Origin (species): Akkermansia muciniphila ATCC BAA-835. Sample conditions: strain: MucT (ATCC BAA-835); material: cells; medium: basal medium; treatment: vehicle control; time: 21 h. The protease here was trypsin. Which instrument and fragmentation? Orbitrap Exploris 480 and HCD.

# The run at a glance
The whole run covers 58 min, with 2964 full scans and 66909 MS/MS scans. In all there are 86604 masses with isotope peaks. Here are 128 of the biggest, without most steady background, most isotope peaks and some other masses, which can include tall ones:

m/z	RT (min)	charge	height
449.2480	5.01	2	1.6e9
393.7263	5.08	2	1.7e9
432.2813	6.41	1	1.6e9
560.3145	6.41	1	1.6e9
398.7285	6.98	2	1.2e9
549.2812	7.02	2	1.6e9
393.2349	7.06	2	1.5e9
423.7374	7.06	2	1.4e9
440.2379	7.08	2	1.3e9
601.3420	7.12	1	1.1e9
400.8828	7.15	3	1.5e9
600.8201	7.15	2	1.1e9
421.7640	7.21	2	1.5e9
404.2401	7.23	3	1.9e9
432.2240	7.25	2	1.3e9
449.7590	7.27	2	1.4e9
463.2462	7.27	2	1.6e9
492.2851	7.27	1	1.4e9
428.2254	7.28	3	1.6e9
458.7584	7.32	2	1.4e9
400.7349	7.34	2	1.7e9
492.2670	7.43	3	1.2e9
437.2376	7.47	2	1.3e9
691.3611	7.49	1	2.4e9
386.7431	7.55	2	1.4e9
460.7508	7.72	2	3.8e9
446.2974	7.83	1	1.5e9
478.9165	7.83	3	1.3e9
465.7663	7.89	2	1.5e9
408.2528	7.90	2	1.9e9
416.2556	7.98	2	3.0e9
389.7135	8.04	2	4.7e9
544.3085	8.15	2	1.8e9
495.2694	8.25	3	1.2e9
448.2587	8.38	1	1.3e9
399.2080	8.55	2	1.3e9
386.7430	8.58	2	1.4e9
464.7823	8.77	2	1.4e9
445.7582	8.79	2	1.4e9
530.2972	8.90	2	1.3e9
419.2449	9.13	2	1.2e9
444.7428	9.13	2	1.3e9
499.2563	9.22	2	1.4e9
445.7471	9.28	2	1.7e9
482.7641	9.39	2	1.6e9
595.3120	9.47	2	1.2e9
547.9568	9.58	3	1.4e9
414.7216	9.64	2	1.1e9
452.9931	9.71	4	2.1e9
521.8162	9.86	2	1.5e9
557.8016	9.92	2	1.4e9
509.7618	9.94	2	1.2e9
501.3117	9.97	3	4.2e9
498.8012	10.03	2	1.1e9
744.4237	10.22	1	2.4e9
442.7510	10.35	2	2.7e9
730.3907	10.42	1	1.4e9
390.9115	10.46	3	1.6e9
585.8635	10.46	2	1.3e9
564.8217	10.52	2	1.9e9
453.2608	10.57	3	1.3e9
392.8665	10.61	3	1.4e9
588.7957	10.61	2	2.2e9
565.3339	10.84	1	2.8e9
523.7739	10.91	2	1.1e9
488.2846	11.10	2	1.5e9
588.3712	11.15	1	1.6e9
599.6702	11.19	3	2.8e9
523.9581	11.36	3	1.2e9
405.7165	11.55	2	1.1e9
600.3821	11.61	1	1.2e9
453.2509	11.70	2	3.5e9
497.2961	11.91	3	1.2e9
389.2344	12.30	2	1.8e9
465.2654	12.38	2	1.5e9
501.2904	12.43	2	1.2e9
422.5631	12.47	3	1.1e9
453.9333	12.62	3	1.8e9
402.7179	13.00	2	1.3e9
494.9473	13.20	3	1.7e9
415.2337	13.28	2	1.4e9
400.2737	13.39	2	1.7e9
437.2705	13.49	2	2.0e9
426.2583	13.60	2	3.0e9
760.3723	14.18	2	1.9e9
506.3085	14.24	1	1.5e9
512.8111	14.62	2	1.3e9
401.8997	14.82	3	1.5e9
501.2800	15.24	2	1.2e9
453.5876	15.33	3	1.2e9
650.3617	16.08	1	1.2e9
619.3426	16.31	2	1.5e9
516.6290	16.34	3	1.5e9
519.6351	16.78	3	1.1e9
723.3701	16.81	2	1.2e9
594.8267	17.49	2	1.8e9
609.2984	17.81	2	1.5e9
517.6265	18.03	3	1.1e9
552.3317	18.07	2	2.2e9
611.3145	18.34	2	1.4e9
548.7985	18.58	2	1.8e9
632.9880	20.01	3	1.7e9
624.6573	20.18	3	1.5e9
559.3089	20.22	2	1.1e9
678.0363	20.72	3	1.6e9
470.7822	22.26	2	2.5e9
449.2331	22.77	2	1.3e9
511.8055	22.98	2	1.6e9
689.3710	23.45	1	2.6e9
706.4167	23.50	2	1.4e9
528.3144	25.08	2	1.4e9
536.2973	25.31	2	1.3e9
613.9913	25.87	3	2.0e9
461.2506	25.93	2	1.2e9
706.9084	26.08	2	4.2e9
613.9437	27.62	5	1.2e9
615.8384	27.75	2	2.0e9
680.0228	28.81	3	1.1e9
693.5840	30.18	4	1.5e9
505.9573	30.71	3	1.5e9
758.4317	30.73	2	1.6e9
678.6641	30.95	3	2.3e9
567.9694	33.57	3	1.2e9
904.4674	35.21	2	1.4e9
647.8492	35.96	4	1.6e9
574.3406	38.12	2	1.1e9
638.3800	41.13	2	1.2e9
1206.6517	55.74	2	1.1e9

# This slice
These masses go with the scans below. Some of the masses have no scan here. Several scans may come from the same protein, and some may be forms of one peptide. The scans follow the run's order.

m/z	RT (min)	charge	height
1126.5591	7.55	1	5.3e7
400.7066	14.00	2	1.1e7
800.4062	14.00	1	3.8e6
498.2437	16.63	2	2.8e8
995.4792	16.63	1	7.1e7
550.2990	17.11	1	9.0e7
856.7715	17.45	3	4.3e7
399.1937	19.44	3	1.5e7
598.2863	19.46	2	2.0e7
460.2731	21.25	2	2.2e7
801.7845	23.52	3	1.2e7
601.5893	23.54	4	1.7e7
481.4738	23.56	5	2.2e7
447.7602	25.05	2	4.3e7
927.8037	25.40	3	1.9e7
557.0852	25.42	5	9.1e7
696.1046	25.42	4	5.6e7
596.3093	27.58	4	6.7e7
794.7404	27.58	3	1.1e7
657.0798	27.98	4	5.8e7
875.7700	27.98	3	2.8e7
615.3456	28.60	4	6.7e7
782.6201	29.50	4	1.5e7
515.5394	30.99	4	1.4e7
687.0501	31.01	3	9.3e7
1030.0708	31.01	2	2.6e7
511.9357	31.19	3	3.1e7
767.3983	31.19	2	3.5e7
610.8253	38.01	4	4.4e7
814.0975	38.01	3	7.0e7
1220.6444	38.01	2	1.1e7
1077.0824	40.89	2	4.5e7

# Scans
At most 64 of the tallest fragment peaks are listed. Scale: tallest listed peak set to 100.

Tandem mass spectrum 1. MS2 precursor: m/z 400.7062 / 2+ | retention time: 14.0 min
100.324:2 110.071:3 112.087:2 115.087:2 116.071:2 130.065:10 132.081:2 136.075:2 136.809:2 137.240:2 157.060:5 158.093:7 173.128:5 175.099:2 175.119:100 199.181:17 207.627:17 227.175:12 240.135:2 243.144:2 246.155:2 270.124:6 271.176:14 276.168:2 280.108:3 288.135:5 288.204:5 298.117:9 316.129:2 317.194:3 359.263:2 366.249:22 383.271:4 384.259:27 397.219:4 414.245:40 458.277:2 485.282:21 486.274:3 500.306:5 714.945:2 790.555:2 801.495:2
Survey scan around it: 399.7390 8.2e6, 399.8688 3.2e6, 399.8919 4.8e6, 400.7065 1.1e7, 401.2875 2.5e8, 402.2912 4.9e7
Fragment ions:
175.119	y1 +R
246.155	y2 +A
317.194	y3 +A
414.245	y4 +P
207.627	y4++
485.282	y5 +A
243.144	y5++
316.129	b2 +EW
158.093	y1-NH3
397.219	y4-NH3
298.117	b2-H2O
288.135	a2
240.135	int APA
112.087	imm. R-NH3
First choice: EWAPAAR
Conf.: 0.99
Competing matches: nothing close

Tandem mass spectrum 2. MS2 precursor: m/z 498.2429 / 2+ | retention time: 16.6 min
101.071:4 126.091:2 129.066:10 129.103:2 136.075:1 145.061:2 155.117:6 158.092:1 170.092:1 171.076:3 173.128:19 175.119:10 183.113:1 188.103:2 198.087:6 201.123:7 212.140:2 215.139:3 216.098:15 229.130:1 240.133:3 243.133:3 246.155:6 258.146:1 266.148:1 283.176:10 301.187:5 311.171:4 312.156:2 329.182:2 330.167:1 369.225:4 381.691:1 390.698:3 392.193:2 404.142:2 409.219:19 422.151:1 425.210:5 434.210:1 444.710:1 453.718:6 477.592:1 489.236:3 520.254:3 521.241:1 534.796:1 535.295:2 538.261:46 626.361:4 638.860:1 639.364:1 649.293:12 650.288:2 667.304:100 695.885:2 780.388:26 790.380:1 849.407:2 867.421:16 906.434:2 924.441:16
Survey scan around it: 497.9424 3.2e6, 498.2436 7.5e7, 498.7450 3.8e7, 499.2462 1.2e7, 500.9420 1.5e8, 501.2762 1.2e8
Fragment ions:
175.119	y1 +R
246.155	y2 +A
409.219	y3 +Y
538.261	y4 +E
667.304	y5 +E
780.388	y6 +L
390.698	y6++
867.421	y7 +S
434.210	y7++
924.441	y8 +G
129.066	b2 +AG
216.098	b3 +S
329.182	b4 +L
158.092	y1-NH3
229.130	y2-NH3
392.193	y3-NH3
520.254	y4-H2O
649.293	y5-H2O
381.691	y6-H2O++
849.407	y7-H2O
425.210	y7-H2O++
906.434	y8-H2O
453.718	y8-H2O++
198.087	b3-H2O
311.171	b4-H2O
101.071	a2
188.103	a3
301.187	a4
489.236	precursor-H2O++
145.061	int GS
173.128	int SL-CO
183.113	int SL-H2O
201.123	int SL
215.139	int LE-CO
240.133	int GSL-H2O
243.133	int LE
258.146	int GSL
312.156	int SLE-H2O
330.167	int SLE
136.075	imm. Y
First choice: AGSLEEYAR
Conf.: 0.99
Competing matches: nothing close

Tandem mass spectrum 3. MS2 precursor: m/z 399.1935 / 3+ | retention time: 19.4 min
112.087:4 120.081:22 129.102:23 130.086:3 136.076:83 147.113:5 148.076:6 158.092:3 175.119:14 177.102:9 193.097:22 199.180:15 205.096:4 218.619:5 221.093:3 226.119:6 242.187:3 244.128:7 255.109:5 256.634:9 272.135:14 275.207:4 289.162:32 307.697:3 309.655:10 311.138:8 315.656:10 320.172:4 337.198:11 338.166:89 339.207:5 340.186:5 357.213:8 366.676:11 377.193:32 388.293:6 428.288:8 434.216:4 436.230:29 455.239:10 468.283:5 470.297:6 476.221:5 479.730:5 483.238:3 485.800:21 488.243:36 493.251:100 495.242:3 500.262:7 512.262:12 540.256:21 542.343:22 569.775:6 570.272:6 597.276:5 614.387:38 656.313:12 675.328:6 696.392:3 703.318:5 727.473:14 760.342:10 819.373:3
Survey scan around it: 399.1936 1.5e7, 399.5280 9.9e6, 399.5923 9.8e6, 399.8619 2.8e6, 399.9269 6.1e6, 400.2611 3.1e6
Fragment ions:
175.119	y1 +R
289.162	y2 +N
436.230	y3 +F
218.619	y3++
493.251	y4 +G
656.313	y5 +Y
819.373	y6 +Y
488.243	y7++ +R
569.775	y8++ +Y
221.093	b2 +GY
377.193	b3 +R
540.256	b4 +Y
703.318	b5 +Y
760.342	b6 +G
158.092	y1-NH3
272.135	y2-NH3
476.221	y4-NH3
479.730	y7-NH3++
193.097	a2
512.262	a4
675.328	a5
177.102	int GF-CO
205.096	int GF
320.172	int YR
483.238	int YRY
112.087	imm. R-NH3
120.081	imm. F
136.076	imm. Y
570.272	y8++ iso1
First choice: GYRYYGFNR
Conf.: 0.99
Competing matches: nothing close
Apparently also in the isolation window: LLDKLPEIKK/3 at m/z 399.59, with y1 147.113, y2 275.207, y3 388.293, b4 470.297, y5 614.387, y6 727.473

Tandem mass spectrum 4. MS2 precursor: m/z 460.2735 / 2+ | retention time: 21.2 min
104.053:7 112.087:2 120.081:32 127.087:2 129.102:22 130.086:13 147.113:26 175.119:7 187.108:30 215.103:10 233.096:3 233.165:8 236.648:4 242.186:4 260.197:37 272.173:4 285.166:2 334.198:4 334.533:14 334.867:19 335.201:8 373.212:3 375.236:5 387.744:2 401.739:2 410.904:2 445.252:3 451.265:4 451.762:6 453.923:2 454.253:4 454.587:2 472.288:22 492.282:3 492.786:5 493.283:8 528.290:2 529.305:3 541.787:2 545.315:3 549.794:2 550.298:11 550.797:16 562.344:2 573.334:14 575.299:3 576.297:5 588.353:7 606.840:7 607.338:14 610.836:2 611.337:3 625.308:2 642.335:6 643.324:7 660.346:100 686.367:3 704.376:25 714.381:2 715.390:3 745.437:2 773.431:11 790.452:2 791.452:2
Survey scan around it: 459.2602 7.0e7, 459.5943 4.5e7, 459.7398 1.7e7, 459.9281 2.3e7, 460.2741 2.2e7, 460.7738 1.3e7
Fragment ions:
147.113	y1 +K
260.197	y2 +L
285.166	b2 +QR
545.315	b4 +LF
660.346	b5 +D
773.431	b6 +L
129.102	y1-H2O
130.086	y1-NH3
242.186	y2-H2O
528.290	b4-NH3
642.335	b5-H2O
643.324	b5-NH3
745.437	a6
451.265	precursor-H2O++
451.762	precursor-NH3++
112.087	imm. R-NH3
120.081	imm. F
First choice: QRLFDLK
Conf.: 0.99
Competing matches: nothing close
Apparently also in the isolation window: DVMTPLSR/2 at m/z 459.74, with y1 175.119, b2 215.103, y3 375.236, y4 472.288, y5 573.334, y6 704.376

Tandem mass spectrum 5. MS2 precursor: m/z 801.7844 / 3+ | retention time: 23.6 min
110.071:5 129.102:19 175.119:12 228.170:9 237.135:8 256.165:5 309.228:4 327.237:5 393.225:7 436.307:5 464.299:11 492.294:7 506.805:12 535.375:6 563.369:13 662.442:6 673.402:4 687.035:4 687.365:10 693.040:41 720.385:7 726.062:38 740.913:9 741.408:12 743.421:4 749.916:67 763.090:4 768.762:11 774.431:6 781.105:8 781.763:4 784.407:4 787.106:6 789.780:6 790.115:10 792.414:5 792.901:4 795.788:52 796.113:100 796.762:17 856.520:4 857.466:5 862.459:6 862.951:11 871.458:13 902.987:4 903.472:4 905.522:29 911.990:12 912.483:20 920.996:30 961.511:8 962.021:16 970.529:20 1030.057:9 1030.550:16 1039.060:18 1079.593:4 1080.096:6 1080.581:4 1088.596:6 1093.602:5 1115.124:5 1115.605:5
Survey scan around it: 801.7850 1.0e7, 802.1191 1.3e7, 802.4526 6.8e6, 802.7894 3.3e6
Fragment ions:
175.119	y1 +R
743.421	y6
856.520	y7 +I
506.805	y8++ +R
749.916	y13++
871.458	y16++ +GAD
920.996	y17++ +V
970.529	y18++ +V
1039.060	y19++ +H
693.040	y19+++
1088.596	y20++ +V
726.062	y20+++
768.762	y21+++ +K
228.170	b2 +VK
327.237	b3 +V
464.299	b4 +H
563.369	b5 +V
662.442	b6 +V
905.522	b9 +GAD
774.431	b15++
1115.124	b21++
740.913	y13-H2O++
741.408	y13-NH3++
862.459	y16-H2O++
862.951	y16-NH3++
911.990	y17-H2O++
912.483	y17-NH3++
961.511	y18-H2O++
962.021	y18-NH3++
1030.057	y19-H2O++
1030.550	y19-NH3++
1079.593	y20-H2O++
1080.096	y20-NH3++
309.228	b3-H2O
687.365	b14-H2O++
436.307	a4
535.375	a5
795.788	precursor-H2O+++
796.113	precursor-NH3+++
237.135	int VH
256.165	int VVG
393.225	int HVVG
110.071	imm. H
First choice: VKVHVVGADGTGRDRIPAWITR
Conf.: 0.90
Competing matches: nothing close

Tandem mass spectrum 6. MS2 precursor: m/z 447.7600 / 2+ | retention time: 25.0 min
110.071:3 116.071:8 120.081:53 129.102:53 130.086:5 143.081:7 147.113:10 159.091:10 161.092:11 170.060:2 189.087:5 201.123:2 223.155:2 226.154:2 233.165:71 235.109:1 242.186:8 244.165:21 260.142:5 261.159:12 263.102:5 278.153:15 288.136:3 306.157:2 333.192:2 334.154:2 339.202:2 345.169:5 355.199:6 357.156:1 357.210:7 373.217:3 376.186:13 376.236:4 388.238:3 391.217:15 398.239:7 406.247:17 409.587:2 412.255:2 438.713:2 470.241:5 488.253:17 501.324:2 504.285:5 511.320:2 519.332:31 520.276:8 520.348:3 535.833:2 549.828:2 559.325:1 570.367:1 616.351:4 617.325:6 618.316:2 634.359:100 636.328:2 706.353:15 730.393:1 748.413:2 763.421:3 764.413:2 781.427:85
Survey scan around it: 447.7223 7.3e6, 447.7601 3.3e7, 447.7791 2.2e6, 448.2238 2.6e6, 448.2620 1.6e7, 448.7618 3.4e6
Fragment ions:
147.113	y1 +K
278.153	y2 +M
406.247	y3 +K
519.332	y4 +L
634.359	y5 +D
781.427	y6 +F
391.217	y6++
261.159	b2 +LF
376.186	b3 +D
129.102	y1-H2O
130.086	y1-NH3
260.142	y2-H2O
388.238	y3-H2O
501.324	y4-H2O
616.351	y5-H2O
763.421	y6-H2O
730.393	b6-H2O
233.165	a2
235.109	int FD-CO
242.186	int LK
263.102	int FD
357.210	int DLK
488.253	int DLKM
120.081	imm. F
First choice: LFDLKMK
Conf.: 0.99
Competing matches: nothing close

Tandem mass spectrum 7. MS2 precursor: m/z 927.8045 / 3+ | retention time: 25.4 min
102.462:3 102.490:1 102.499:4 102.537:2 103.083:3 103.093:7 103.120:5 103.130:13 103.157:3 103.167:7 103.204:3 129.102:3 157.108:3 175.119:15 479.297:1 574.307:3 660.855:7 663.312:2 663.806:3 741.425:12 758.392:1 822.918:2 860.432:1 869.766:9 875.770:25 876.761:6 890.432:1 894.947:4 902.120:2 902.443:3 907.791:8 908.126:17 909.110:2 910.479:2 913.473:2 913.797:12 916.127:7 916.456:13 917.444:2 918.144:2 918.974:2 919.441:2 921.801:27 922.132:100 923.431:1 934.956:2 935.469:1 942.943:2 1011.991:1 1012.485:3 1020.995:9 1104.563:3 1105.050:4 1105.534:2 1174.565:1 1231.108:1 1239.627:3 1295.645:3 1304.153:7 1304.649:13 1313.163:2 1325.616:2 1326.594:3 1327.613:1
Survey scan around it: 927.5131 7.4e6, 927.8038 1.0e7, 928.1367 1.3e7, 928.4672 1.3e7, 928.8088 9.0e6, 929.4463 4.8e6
Fragment ions:
175.119	y1 +R
574.307	y4 +RNE
913.473	y7 +PLE
890.432	y14++
1020.995	y16++ +FN
1313.163	y22++
875.770	y22+++
741.425	b7
758.392	b13++
822.918	b14++ +E
934.956	b16++ +SH
1104.563	b19++ +PLE
1239.627	b21++ +RN
1304.153	b22++ +E
157.108	y1-H2O
1011.991	y16-H2O++
1012.485	y16-NH3++
1304.649	y22-NH3++
1231.108	b21-NH3++
1295.645	b22-NH3++
921.801	precursor-H2O+++
922.132	precursor-NH3+++
First choice: RVSLIGDFNGWNRESHPLERNER
Conf.: 0.90
Competing matches: nothing close

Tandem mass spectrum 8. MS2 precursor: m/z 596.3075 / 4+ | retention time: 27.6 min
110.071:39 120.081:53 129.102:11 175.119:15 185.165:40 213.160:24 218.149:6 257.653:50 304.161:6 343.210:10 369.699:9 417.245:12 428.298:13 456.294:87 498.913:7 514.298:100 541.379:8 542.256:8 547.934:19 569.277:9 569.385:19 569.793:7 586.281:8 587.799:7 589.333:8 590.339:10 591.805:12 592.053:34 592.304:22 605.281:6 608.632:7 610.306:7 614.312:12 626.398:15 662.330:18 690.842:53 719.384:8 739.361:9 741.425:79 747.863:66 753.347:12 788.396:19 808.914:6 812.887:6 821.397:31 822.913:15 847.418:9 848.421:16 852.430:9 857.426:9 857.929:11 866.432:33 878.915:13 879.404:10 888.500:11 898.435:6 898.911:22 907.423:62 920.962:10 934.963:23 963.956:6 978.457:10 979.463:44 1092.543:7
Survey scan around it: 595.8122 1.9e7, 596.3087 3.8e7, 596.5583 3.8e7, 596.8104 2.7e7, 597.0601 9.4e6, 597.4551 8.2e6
Against scan 7, the neutral mass is about 399.19 Da lighter. Shared peaks include that scan's b7, b14++, b16++ and y1. Moved by the same mass, divided by the ion's charge: that scan's y14++ to 690.842 (y11++ here), y16++ to 821.397 (y13++ here).
Fragment ions:
175.119	y1 +R
304.161	y2 +E
417.245	y3 +L
514.298	y4 +P
257.653	y4++
369.699	y6++ +SH
662.330	y10++
690.842	y11++ +G
747.863	y12++ +N
498.913	y12+++
821.397	y13++ +F
547.934	y13+++
878.915	y14++ +D
586.281	y14+++
907.423	y15++ +G
605.281	y15+++
963.956	y16++ +I
343.210	b3 +RVS
456.294	b4 +L
626.398	b6 +IG
741.425	b7 +D
888.500	b8 +F
822.913	b14++
866.432	b15++ +S
934.963	b16++ +H
812.887	y13-NH3++
898.911	y15-NH3++
120.081	b2-NH3++
614.312	b11-H2O++
857.426	b15-H2O++
857.929	b15-NH3++
428.298	a4
591.805	precursor-H2O++++
592.053	precursor-NH3++++
110.071	imm. H
592.304	precursor-NH3++++ iso1
First choice: RVSLIGDFNGWNRESHPLER
Conf.: 0.99
Competing matches: nothing close

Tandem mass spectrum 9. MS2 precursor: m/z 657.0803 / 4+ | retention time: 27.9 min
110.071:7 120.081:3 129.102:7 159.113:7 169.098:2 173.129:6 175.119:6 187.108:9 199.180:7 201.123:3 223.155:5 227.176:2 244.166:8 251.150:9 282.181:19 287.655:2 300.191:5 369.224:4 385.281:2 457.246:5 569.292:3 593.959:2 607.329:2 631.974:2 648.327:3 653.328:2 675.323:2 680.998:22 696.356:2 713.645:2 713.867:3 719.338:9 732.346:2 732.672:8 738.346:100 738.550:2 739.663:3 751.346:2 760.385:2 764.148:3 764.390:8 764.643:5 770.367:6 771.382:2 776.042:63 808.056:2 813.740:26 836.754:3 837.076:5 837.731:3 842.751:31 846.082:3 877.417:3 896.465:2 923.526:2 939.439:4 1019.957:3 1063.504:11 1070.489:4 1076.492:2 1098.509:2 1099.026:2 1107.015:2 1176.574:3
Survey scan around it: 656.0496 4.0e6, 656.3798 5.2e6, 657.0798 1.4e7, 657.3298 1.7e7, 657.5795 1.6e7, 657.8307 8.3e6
Fragment ions:
175.119	y1 +R
287.655	y4++ +RNE
457.246	y7++ +PLE
569.292	y9++ +SH
593.959	y14+++
631.974	y15+++ +N
680.998	y16+++ +F
719.338	y17+++ +D
1107.015	y18++ +G
738.346	y18+++
776.042	y19+++ +I
813.740	y20+++ +L
842.751	y21+++ +S
187.108	b2 +VS
300.191	b3 +L
896.465	y7-NH3
1098.509	y18-NH3++
169.098	b2-H2O
282.181	b3-H2O
159.113	a2
173.129	int SL-CO
199.180	int LI-CO
201.123	int SL
227.176	int LI
110.071	imm. H
120.081	imm. F
First choice: VSLIGDFNGWNRESHPLERNER
Conf.: 0.99
Competing matches: nothing close

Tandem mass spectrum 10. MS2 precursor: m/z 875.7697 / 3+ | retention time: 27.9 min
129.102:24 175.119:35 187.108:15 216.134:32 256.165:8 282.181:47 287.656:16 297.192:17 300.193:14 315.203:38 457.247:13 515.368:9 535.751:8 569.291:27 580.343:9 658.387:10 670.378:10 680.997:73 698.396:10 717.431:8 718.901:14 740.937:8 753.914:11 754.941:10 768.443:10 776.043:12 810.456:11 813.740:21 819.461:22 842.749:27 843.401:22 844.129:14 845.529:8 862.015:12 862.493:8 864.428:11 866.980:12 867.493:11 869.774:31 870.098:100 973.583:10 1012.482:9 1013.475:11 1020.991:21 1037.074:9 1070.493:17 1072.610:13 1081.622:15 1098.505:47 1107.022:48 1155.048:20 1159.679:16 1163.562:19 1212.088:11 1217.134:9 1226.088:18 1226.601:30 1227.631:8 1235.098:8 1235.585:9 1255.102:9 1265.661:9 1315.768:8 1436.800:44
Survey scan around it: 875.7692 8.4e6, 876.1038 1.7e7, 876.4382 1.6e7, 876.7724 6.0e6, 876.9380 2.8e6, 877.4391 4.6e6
The same neutral mass as scan 9, at another charge and at about the same time. Shared peaks include that scan's y1, y4++, y7++, y9++, y18++, y19+++, y20+++ and y21+++.
Fragment ions:
175.119	y1 +R
287.656	y4++ +RNE
457.247	y7++ +PLE
569.291	y9++ +SH
1020.991	y16++
1107.022	y18++ +GD
1163.562	y19++ +I
776.043	y19+++
813.740	y20+++ +L
842.749	y21+++ +S
187.108	b2 +VS
300.193	b3 +L
1226.088	b21++
1012.482	y16-NH3++
1098.505	y18-NH3++
1155.048	y19-NH3++
1255.102	y21-NH3++
282.181	b3-H2O
870.098	precursor-NH3+++
First choice: VSLIGDFNGWNRESHPLERNER
Conf.: 0.90
Competing matches: nothing close

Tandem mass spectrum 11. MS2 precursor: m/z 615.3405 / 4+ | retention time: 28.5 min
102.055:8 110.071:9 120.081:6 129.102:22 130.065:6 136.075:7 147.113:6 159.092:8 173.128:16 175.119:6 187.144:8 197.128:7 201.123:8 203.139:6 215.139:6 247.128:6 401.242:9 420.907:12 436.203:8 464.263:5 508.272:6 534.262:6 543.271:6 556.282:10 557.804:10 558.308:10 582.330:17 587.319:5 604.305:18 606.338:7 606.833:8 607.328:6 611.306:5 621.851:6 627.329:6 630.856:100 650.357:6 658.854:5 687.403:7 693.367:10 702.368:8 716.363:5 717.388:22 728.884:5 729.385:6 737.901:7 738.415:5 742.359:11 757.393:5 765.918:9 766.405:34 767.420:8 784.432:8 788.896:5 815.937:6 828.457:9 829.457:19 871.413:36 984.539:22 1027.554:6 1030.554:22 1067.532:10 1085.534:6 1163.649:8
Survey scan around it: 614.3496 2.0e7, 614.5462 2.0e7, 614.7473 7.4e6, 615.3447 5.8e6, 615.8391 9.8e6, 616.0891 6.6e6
Fragment ions:
147.113	y1 +K
1163.649	y11
582.330	y11++
630.856	y12++ +P
420.907	y12+++
687.403	y13++ +L
556.282	b5
742.359	b6 +W
871.413	b7 +E
436.203	b7++
1085.534	b9 +IT
543.271	b9++
129.102	y1-H2O
621.851	y12-H2O++
1067.532	b9-H2O
534.262	b9-H2O++
102.055	imm. E
110.071	imm. H
159.092	imm. W
First choice: NERGVWEITLPPDALAHGQKVK
Conf.: 0.90
Competing matches: nothing close

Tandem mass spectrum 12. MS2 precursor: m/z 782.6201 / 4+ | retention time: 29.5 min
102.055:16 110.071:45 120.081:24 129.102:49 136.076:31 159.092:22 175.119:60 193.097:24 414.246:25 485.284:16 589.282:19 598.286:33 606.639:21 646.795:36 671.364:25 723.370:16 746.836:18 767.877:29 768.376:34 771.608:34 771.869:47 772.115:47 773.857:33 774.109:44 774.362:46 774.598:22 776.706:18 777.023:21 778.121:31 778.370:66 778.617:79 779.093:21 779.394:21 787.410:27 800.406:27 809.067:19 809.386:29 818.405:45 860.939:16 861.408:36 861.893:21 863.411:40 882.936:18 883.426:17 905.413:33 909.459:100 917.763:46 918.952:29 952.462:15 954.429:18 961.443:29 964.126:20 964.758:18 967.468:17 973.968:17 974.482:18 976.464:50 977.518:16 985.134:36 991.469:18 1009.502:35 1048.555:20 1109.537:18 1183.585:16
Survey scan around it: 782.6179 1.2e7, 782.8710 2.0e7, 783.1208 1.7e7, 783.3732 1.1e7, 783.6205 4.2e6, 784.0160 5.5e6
Against scan 1, the neutral mass is about 2327.05 Da heavier. Recurring here: that scan's y1, y4 and y5.
Fragment ions:
175.119	y1 +R
414.246	y4 +PAA
485.284	y5 +A
671.364	y6 +W
800.406	y7 +E
767.877	y13++
818.405	y14++ +T
882.936	y15++ +E
863.411	y22+++
917.763	y23+++ +Y
589.282	b9++
646.795	b10++ +D
746.836	b12++ +AE
954.429	b16++
905.413	b22+++
961.443	b24+++ +PA
193.097	a2
778.121	precursor-H2O++++
778.370	precursor-NH3++++
102.055	imm. E
120.081	imm. F
136.076	imm. Y
159.092	imm. W
768.376	y13++ iso1
778.617	precursor-NH3++++ iso1
First choice: GYRYYGFNRDAETGAWTYREWAPAAR
Conf.: 0.99
Competing matches: nothing close

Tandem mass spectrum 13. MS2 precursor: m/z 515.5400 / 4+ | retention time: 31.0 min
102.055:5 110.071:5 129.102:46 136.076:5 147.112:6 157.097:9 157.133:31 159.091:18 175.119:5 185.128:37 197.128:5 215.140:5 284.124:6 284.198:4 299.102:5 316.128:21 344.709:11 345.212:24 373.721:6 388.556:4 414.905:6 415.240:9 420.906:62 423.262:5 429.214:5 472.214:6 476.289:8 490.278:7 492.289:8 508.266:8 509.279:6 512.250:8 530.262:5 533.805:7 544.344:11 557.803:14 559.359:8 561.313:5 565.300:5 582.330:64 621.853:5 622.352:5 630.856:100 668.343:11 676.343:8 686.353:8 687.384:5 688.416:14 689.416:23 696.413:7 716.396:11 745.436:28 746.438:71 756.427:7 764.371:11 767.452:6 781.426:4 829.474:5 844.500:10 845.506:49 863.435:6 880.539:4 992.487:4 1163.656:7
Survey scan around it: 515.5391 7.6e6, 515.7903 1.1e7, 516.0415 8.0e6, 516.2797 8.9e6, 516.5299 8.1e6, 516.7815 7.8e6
Against scan 11, this peptide measures about 399.20 Da lighter. Recurring here: scan 11's y1, y11, y11++, y12++ and y12+++. Moved by the same mass: scan 11's b7 to 472.214 (b4 here).
Fragment ions:
147.112	y1 +K
559.359	y5
696.413	y6 +H
767.452	y7 +A
880.539	y8 +L
476.289	y9++ +A
533.805	y10++ +D
1163.656	y11 +P
582.330	y11++
388.556	y11+++
630.856	y12++ +P
420.906	y12+++
492.289	y14+++ +TL
157.097	b2 +GV
472.214	b4 +WE
686.353	b6 +IT
621.853	y12-H2O++
622.352	y12-NH3++
668.343	b6-H2O
781.426	b7-H2O
129.102	a2
197.128	int IT-H2O
215.140	int IT
284.124	int PDA
316.128	int WE
429.214	int WEI
530.262	int WEIT
565.300	int PPDALA
102.055	imm. E
110.071	imm. H
159.091	imm. W
First choice: GVWEITLPPDALAHGQKVK
Conf.: 0.99
Competing matches: nothing close
Apparently also in the isolation window: ALVGPVFAVR/2 at m/z 514.82, with y1 175.119, b2 185.128, b3 284.198, y6 688.416, y7 745.436, y8 844.500

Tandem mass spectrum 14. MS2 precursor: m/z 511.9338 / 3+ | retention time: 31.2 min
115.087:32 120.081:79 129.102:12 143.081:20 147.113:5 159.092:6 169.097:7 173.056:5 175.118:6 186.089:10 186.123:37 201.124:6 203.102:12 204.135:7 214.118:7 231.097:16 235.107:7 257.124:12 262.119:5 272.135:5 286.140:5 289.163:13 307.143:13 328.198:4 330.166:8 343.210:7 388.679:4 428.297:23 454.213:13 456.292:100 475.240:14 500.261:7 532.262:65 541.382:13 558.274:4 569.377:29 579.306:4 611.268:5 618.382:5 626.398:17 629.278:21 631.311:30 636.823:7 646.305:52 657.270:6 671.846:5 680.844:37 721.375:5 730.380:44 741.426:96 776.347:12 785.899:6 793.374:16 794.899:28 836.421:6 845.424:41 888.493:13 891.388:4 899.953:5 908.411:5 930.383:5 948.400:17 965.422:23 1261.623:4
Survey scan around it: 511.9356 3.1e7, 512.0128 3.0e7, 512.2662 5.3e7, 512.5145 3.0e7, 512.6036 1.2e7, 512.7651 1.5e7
Against scan 8, the neutral mass is about 848.42 Da lighter. Shared peaks include scan 8's b3, b4, b6, b7, b8 and y1.
Fragment ions:
175.118	y1 +R
289.163	y2 +N
475.240	y3 +W
532.262	y4 +G
646.305	y5 +N
793.374	y6 +F
965.422	y8 +GD
343.210	b3 +RVS
456.292	b4 +L
569.377	b5 +I
626.398	b6 +G
741.426	b7 +D
888.493	b8 +F
272.135	y2-NH3
629.278	y5-NH3
776.347	y6-NH3
388.679	y6-NH3++
948.400	y8-NH3
120.081	b2-NH3++
428.297	a4
541.382	a5
173.056	int GD
201.124	int SL
262.119	int FN
286.140	int IGD
159.092	imm. W
First choice: RVSLIGDFNGWNR
Conf.: 0.99
Competing matches: nothing close
Apparently also in the isolation window: AANVTEVVFDRGGFKFCGK/4 at m/z 512.01, with b2 143.081, y1 147.113, y2 204.135, b3 257.124, y3 307.143, y4 454.213, y11 1261.623

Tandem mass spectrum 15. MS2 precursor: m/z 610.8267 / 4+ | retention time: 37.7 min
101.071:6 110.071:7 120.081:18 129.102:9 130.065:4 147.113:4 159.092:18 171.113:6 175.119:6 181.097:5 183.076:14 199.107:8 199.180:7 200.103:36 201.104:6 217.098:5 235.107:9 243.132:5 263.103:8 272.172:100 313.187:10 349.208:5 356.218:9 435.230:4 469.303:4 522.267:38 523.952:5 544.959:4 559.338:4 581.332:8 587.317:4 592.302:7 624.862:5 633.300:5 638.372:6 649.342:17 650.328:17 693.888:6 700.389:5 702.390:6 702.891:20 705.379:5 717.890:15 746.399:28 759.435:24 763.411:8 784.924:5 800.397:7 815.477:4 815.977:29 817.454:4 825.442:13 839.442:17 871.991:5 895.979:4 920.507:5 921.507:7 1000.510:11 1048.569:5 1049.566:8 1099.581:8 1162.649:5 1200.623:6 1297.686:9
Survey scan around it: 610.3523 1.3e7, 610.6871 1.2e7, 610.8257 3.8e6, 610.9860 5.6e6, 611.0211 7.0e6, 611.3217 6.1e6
Fragment ions:
175.119	y1 +R
522.267	y4 +PYS
650.328	y5 +Q
763.411	y6 +L
559.338	b10++
624.862	b11++ +M
717.890	b13++ +AD
746.399	b14++ +G
839.442	b15++ +W
895.979	b16++ +L
633.300	y5-NH3
101.071	imm. Q
159.092	imm. W
First choice: MRRPPIPGLVMADGWLQPYSR
Conf.: 0.90
Competing matches: nothing close
Apparently also in the isolation window: AQLIELIQSKLGADTTK/3 at m/z 610.35, with y1 147.113, b2 200.103, b3 313.187, y3 349.208, y7 705.379, y9 920.507, y10 1048.569

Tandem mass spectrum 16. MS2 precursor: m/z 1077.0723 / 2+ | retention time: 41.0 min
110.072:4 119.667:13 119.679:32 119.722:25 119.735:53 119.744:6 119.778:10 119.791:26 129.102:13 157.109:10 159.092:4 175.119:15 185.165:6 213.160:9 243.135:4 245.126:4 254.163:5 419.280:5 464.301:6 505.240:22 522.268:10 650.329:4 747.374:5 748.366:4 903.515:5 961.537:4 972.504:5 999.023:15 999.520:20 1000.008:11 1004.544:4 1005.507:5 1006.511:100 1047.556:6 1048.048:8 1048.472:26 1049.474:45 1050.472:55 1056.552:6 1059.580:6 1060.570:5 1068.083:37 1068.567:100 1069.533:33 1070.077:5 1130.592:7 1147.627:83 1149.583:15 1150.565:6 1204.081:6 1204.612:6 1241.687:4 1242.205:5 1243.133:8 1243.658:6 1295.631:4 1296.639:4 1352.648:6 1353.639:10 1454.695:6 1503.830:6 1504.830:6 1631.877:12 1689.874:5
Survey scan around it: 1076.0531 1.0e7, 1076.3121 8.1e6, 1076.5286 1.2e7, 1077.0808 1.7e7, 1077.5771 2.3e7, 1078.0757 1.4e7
Compared with scan 15, the neutral mass is about 287.15 Da lighter. Shared peaks include scan 15's y1, y4 and y5.
Fragment ions:
175.119	y1 +R
522.268	y4 +PYS
650.329	y5 +Q
1006.511	y8 +GWL
1689.874	y15
999.023	y18++ +PPI
254.163	b2 +RP
464.301	b4 +PI
1147.627	b11
1503.830	b14 +GWL
1631.877	b15 +Q
157.109	y1-H2O
245.126	y2-NH3
505.240	y4-NH3
1130.592	b11-NH3
1068.083	precursor-H2O++
1068.567	precursor-NH3++
185.165	int LV-CO
213.160	int LV
159.092	imm. W
999.520	y18++ iso1
1504.830	b14 iso1
First choice: RPPIPGLVMADGWLQPYSR
Conf.: 0.90
Competing matches: nothing close

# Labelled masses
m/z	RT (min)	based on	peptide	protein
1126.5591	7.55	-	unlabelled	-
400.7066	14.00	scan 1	EWAPAAR	1,4-alpha-glucan branching enzyme (B2UML3)
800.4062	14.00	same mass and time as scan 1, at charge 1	EWAPAAR	1,4-alpha-glucan branching enzyme (B2UML3)
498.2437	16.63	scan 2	AGSLEEYAR	1,4-alpha-glucan branching enzyme (B2UML3)
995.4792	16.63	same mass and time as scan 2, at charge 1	AGSLEEYAR	1,4-alpha-glucan branching enzyme (B2UML3)
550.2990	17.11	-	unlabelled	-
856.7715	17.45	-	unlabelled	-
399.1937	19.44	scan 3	GYRYYGFNR	1,4-alpha-glucan branching enzyme (B2UML3)
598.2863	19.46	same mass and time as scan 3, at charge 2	GYRYYGFNR	1,4-alpha-glucan branching enzyme (B2UML3)
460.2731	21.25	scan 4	QRLFDLK	1,4-alpha-glucan branching enzyme (B2UML3)
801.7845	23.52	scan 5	VKVHVVGADGTGRDRIPAWITR	1,4-alpha-glucan branching enzyme (B2UML3)
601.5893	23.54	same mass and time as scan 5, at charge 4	VKVHVVGADGTGRDRIPAWITR	1,4-alpha-glucan branching enzyme (B2UML3)
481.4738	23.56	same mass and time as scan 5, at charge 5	VKVHVVGADGTGRDRIPAWITR	1,4-alpha-glucan branching enzyme (B2UML3)
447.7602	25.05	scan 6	LFDLKMK	1,4-alpha-glucan branching enzyme (B2UML3)
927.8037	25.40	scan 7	RVSLIGDFNGWNRESHPLERNER	1,4-alpha-glucan branching enzyme (B2UML3)
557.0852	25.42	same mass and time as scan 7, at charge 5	RVSLIGDFNGWNRESHPLERNER	1,4-alpha-glucan branching enzyme (B2UML3)
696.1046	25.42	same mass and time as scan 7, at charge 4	RVSLIGDFNGWNRESHPLERNER	1,4-alpha-glucan branching enzyme (B2UML3)
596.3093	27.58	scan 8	RVSLIGDFNGWNRESHPLER	1,4-alpha-glucan branching enzyme (B2UML3)
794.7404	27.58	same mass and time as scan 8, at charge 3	RVSLIGDFNGWNRESHPLER	1,4-alpha-glucan branching enzyme (B2UML3)
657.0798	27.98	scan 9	VSLIGDFNGWNRESHPLERNER	1,4-alpha-glucan branching enzyme (B2UML3)
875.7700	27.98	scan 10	VSLIGDFNGWNRESHPLERNER	1,4-alpha-glucan branching enzyme (B2UML3)
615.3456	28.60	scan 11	NERGVWEITLPPDALAHGQKVK	1,4-alpha-glucan branching enzyme (B2UML3)
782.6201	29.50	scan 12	GYRYYGFNRDAETGAWTYREWAPAAR	1,4-alpha-glucan branching enzyme (B2UML3)
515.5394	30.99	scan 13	GVWEITLPPDALAHGQKVK	1,4-alpha-glucan branching enzyme (B2UML3)
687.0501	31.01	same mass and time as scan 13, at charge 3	GVWEITLPPDALAHGQKVK	1,4-alpha-glucan branching enzyme (B2UML3)
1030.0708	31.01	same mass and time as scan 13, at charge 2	GVWEITLPPDALAHGQKVK	1,4-alpha-glucan branching enzyme (B2UML3)
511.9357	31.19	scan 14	RVSLIGDFNGWNR	1,4-alpha-glucan branching enzyme (B2UML3)
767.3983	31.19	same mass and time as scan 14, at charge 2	RVSLIGDFNGWNR	1,4-alpha-glucan branching enzyme (B2UML3)
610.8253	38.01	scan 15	MRRPPIPGLVMADGWLQPYSR	1,4-alpha-glucan branching enzyme (B2UML3)
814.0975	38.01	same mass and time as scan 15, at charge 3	MRRPPIPGLVMADGWLQPYSR	1,4-alpha-glucan branching enzyme (B2UML3)
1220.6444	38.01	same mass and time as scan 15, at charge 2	MRRPPIPGLVMADGWLQPYSR	1,4-alpha-glucan branching enzyme (B2UML3)
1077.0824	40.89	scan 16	RPPIPGLVMADGWLQPYSR	1,4-alpha-glucan branching enzyme (B2UML3)

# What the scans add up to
- Scans 1, 2, 3, 4, 5, 6, 7, 8, 9, 10, 11, 12, 13, 14, 15 and 16: 15 peptides of 1,4-alpha-glucan branching enzyme (Amuc_1751, B2UML3). These scans cover residues 1-21, 27-35 and 41-137 of its 678 residues.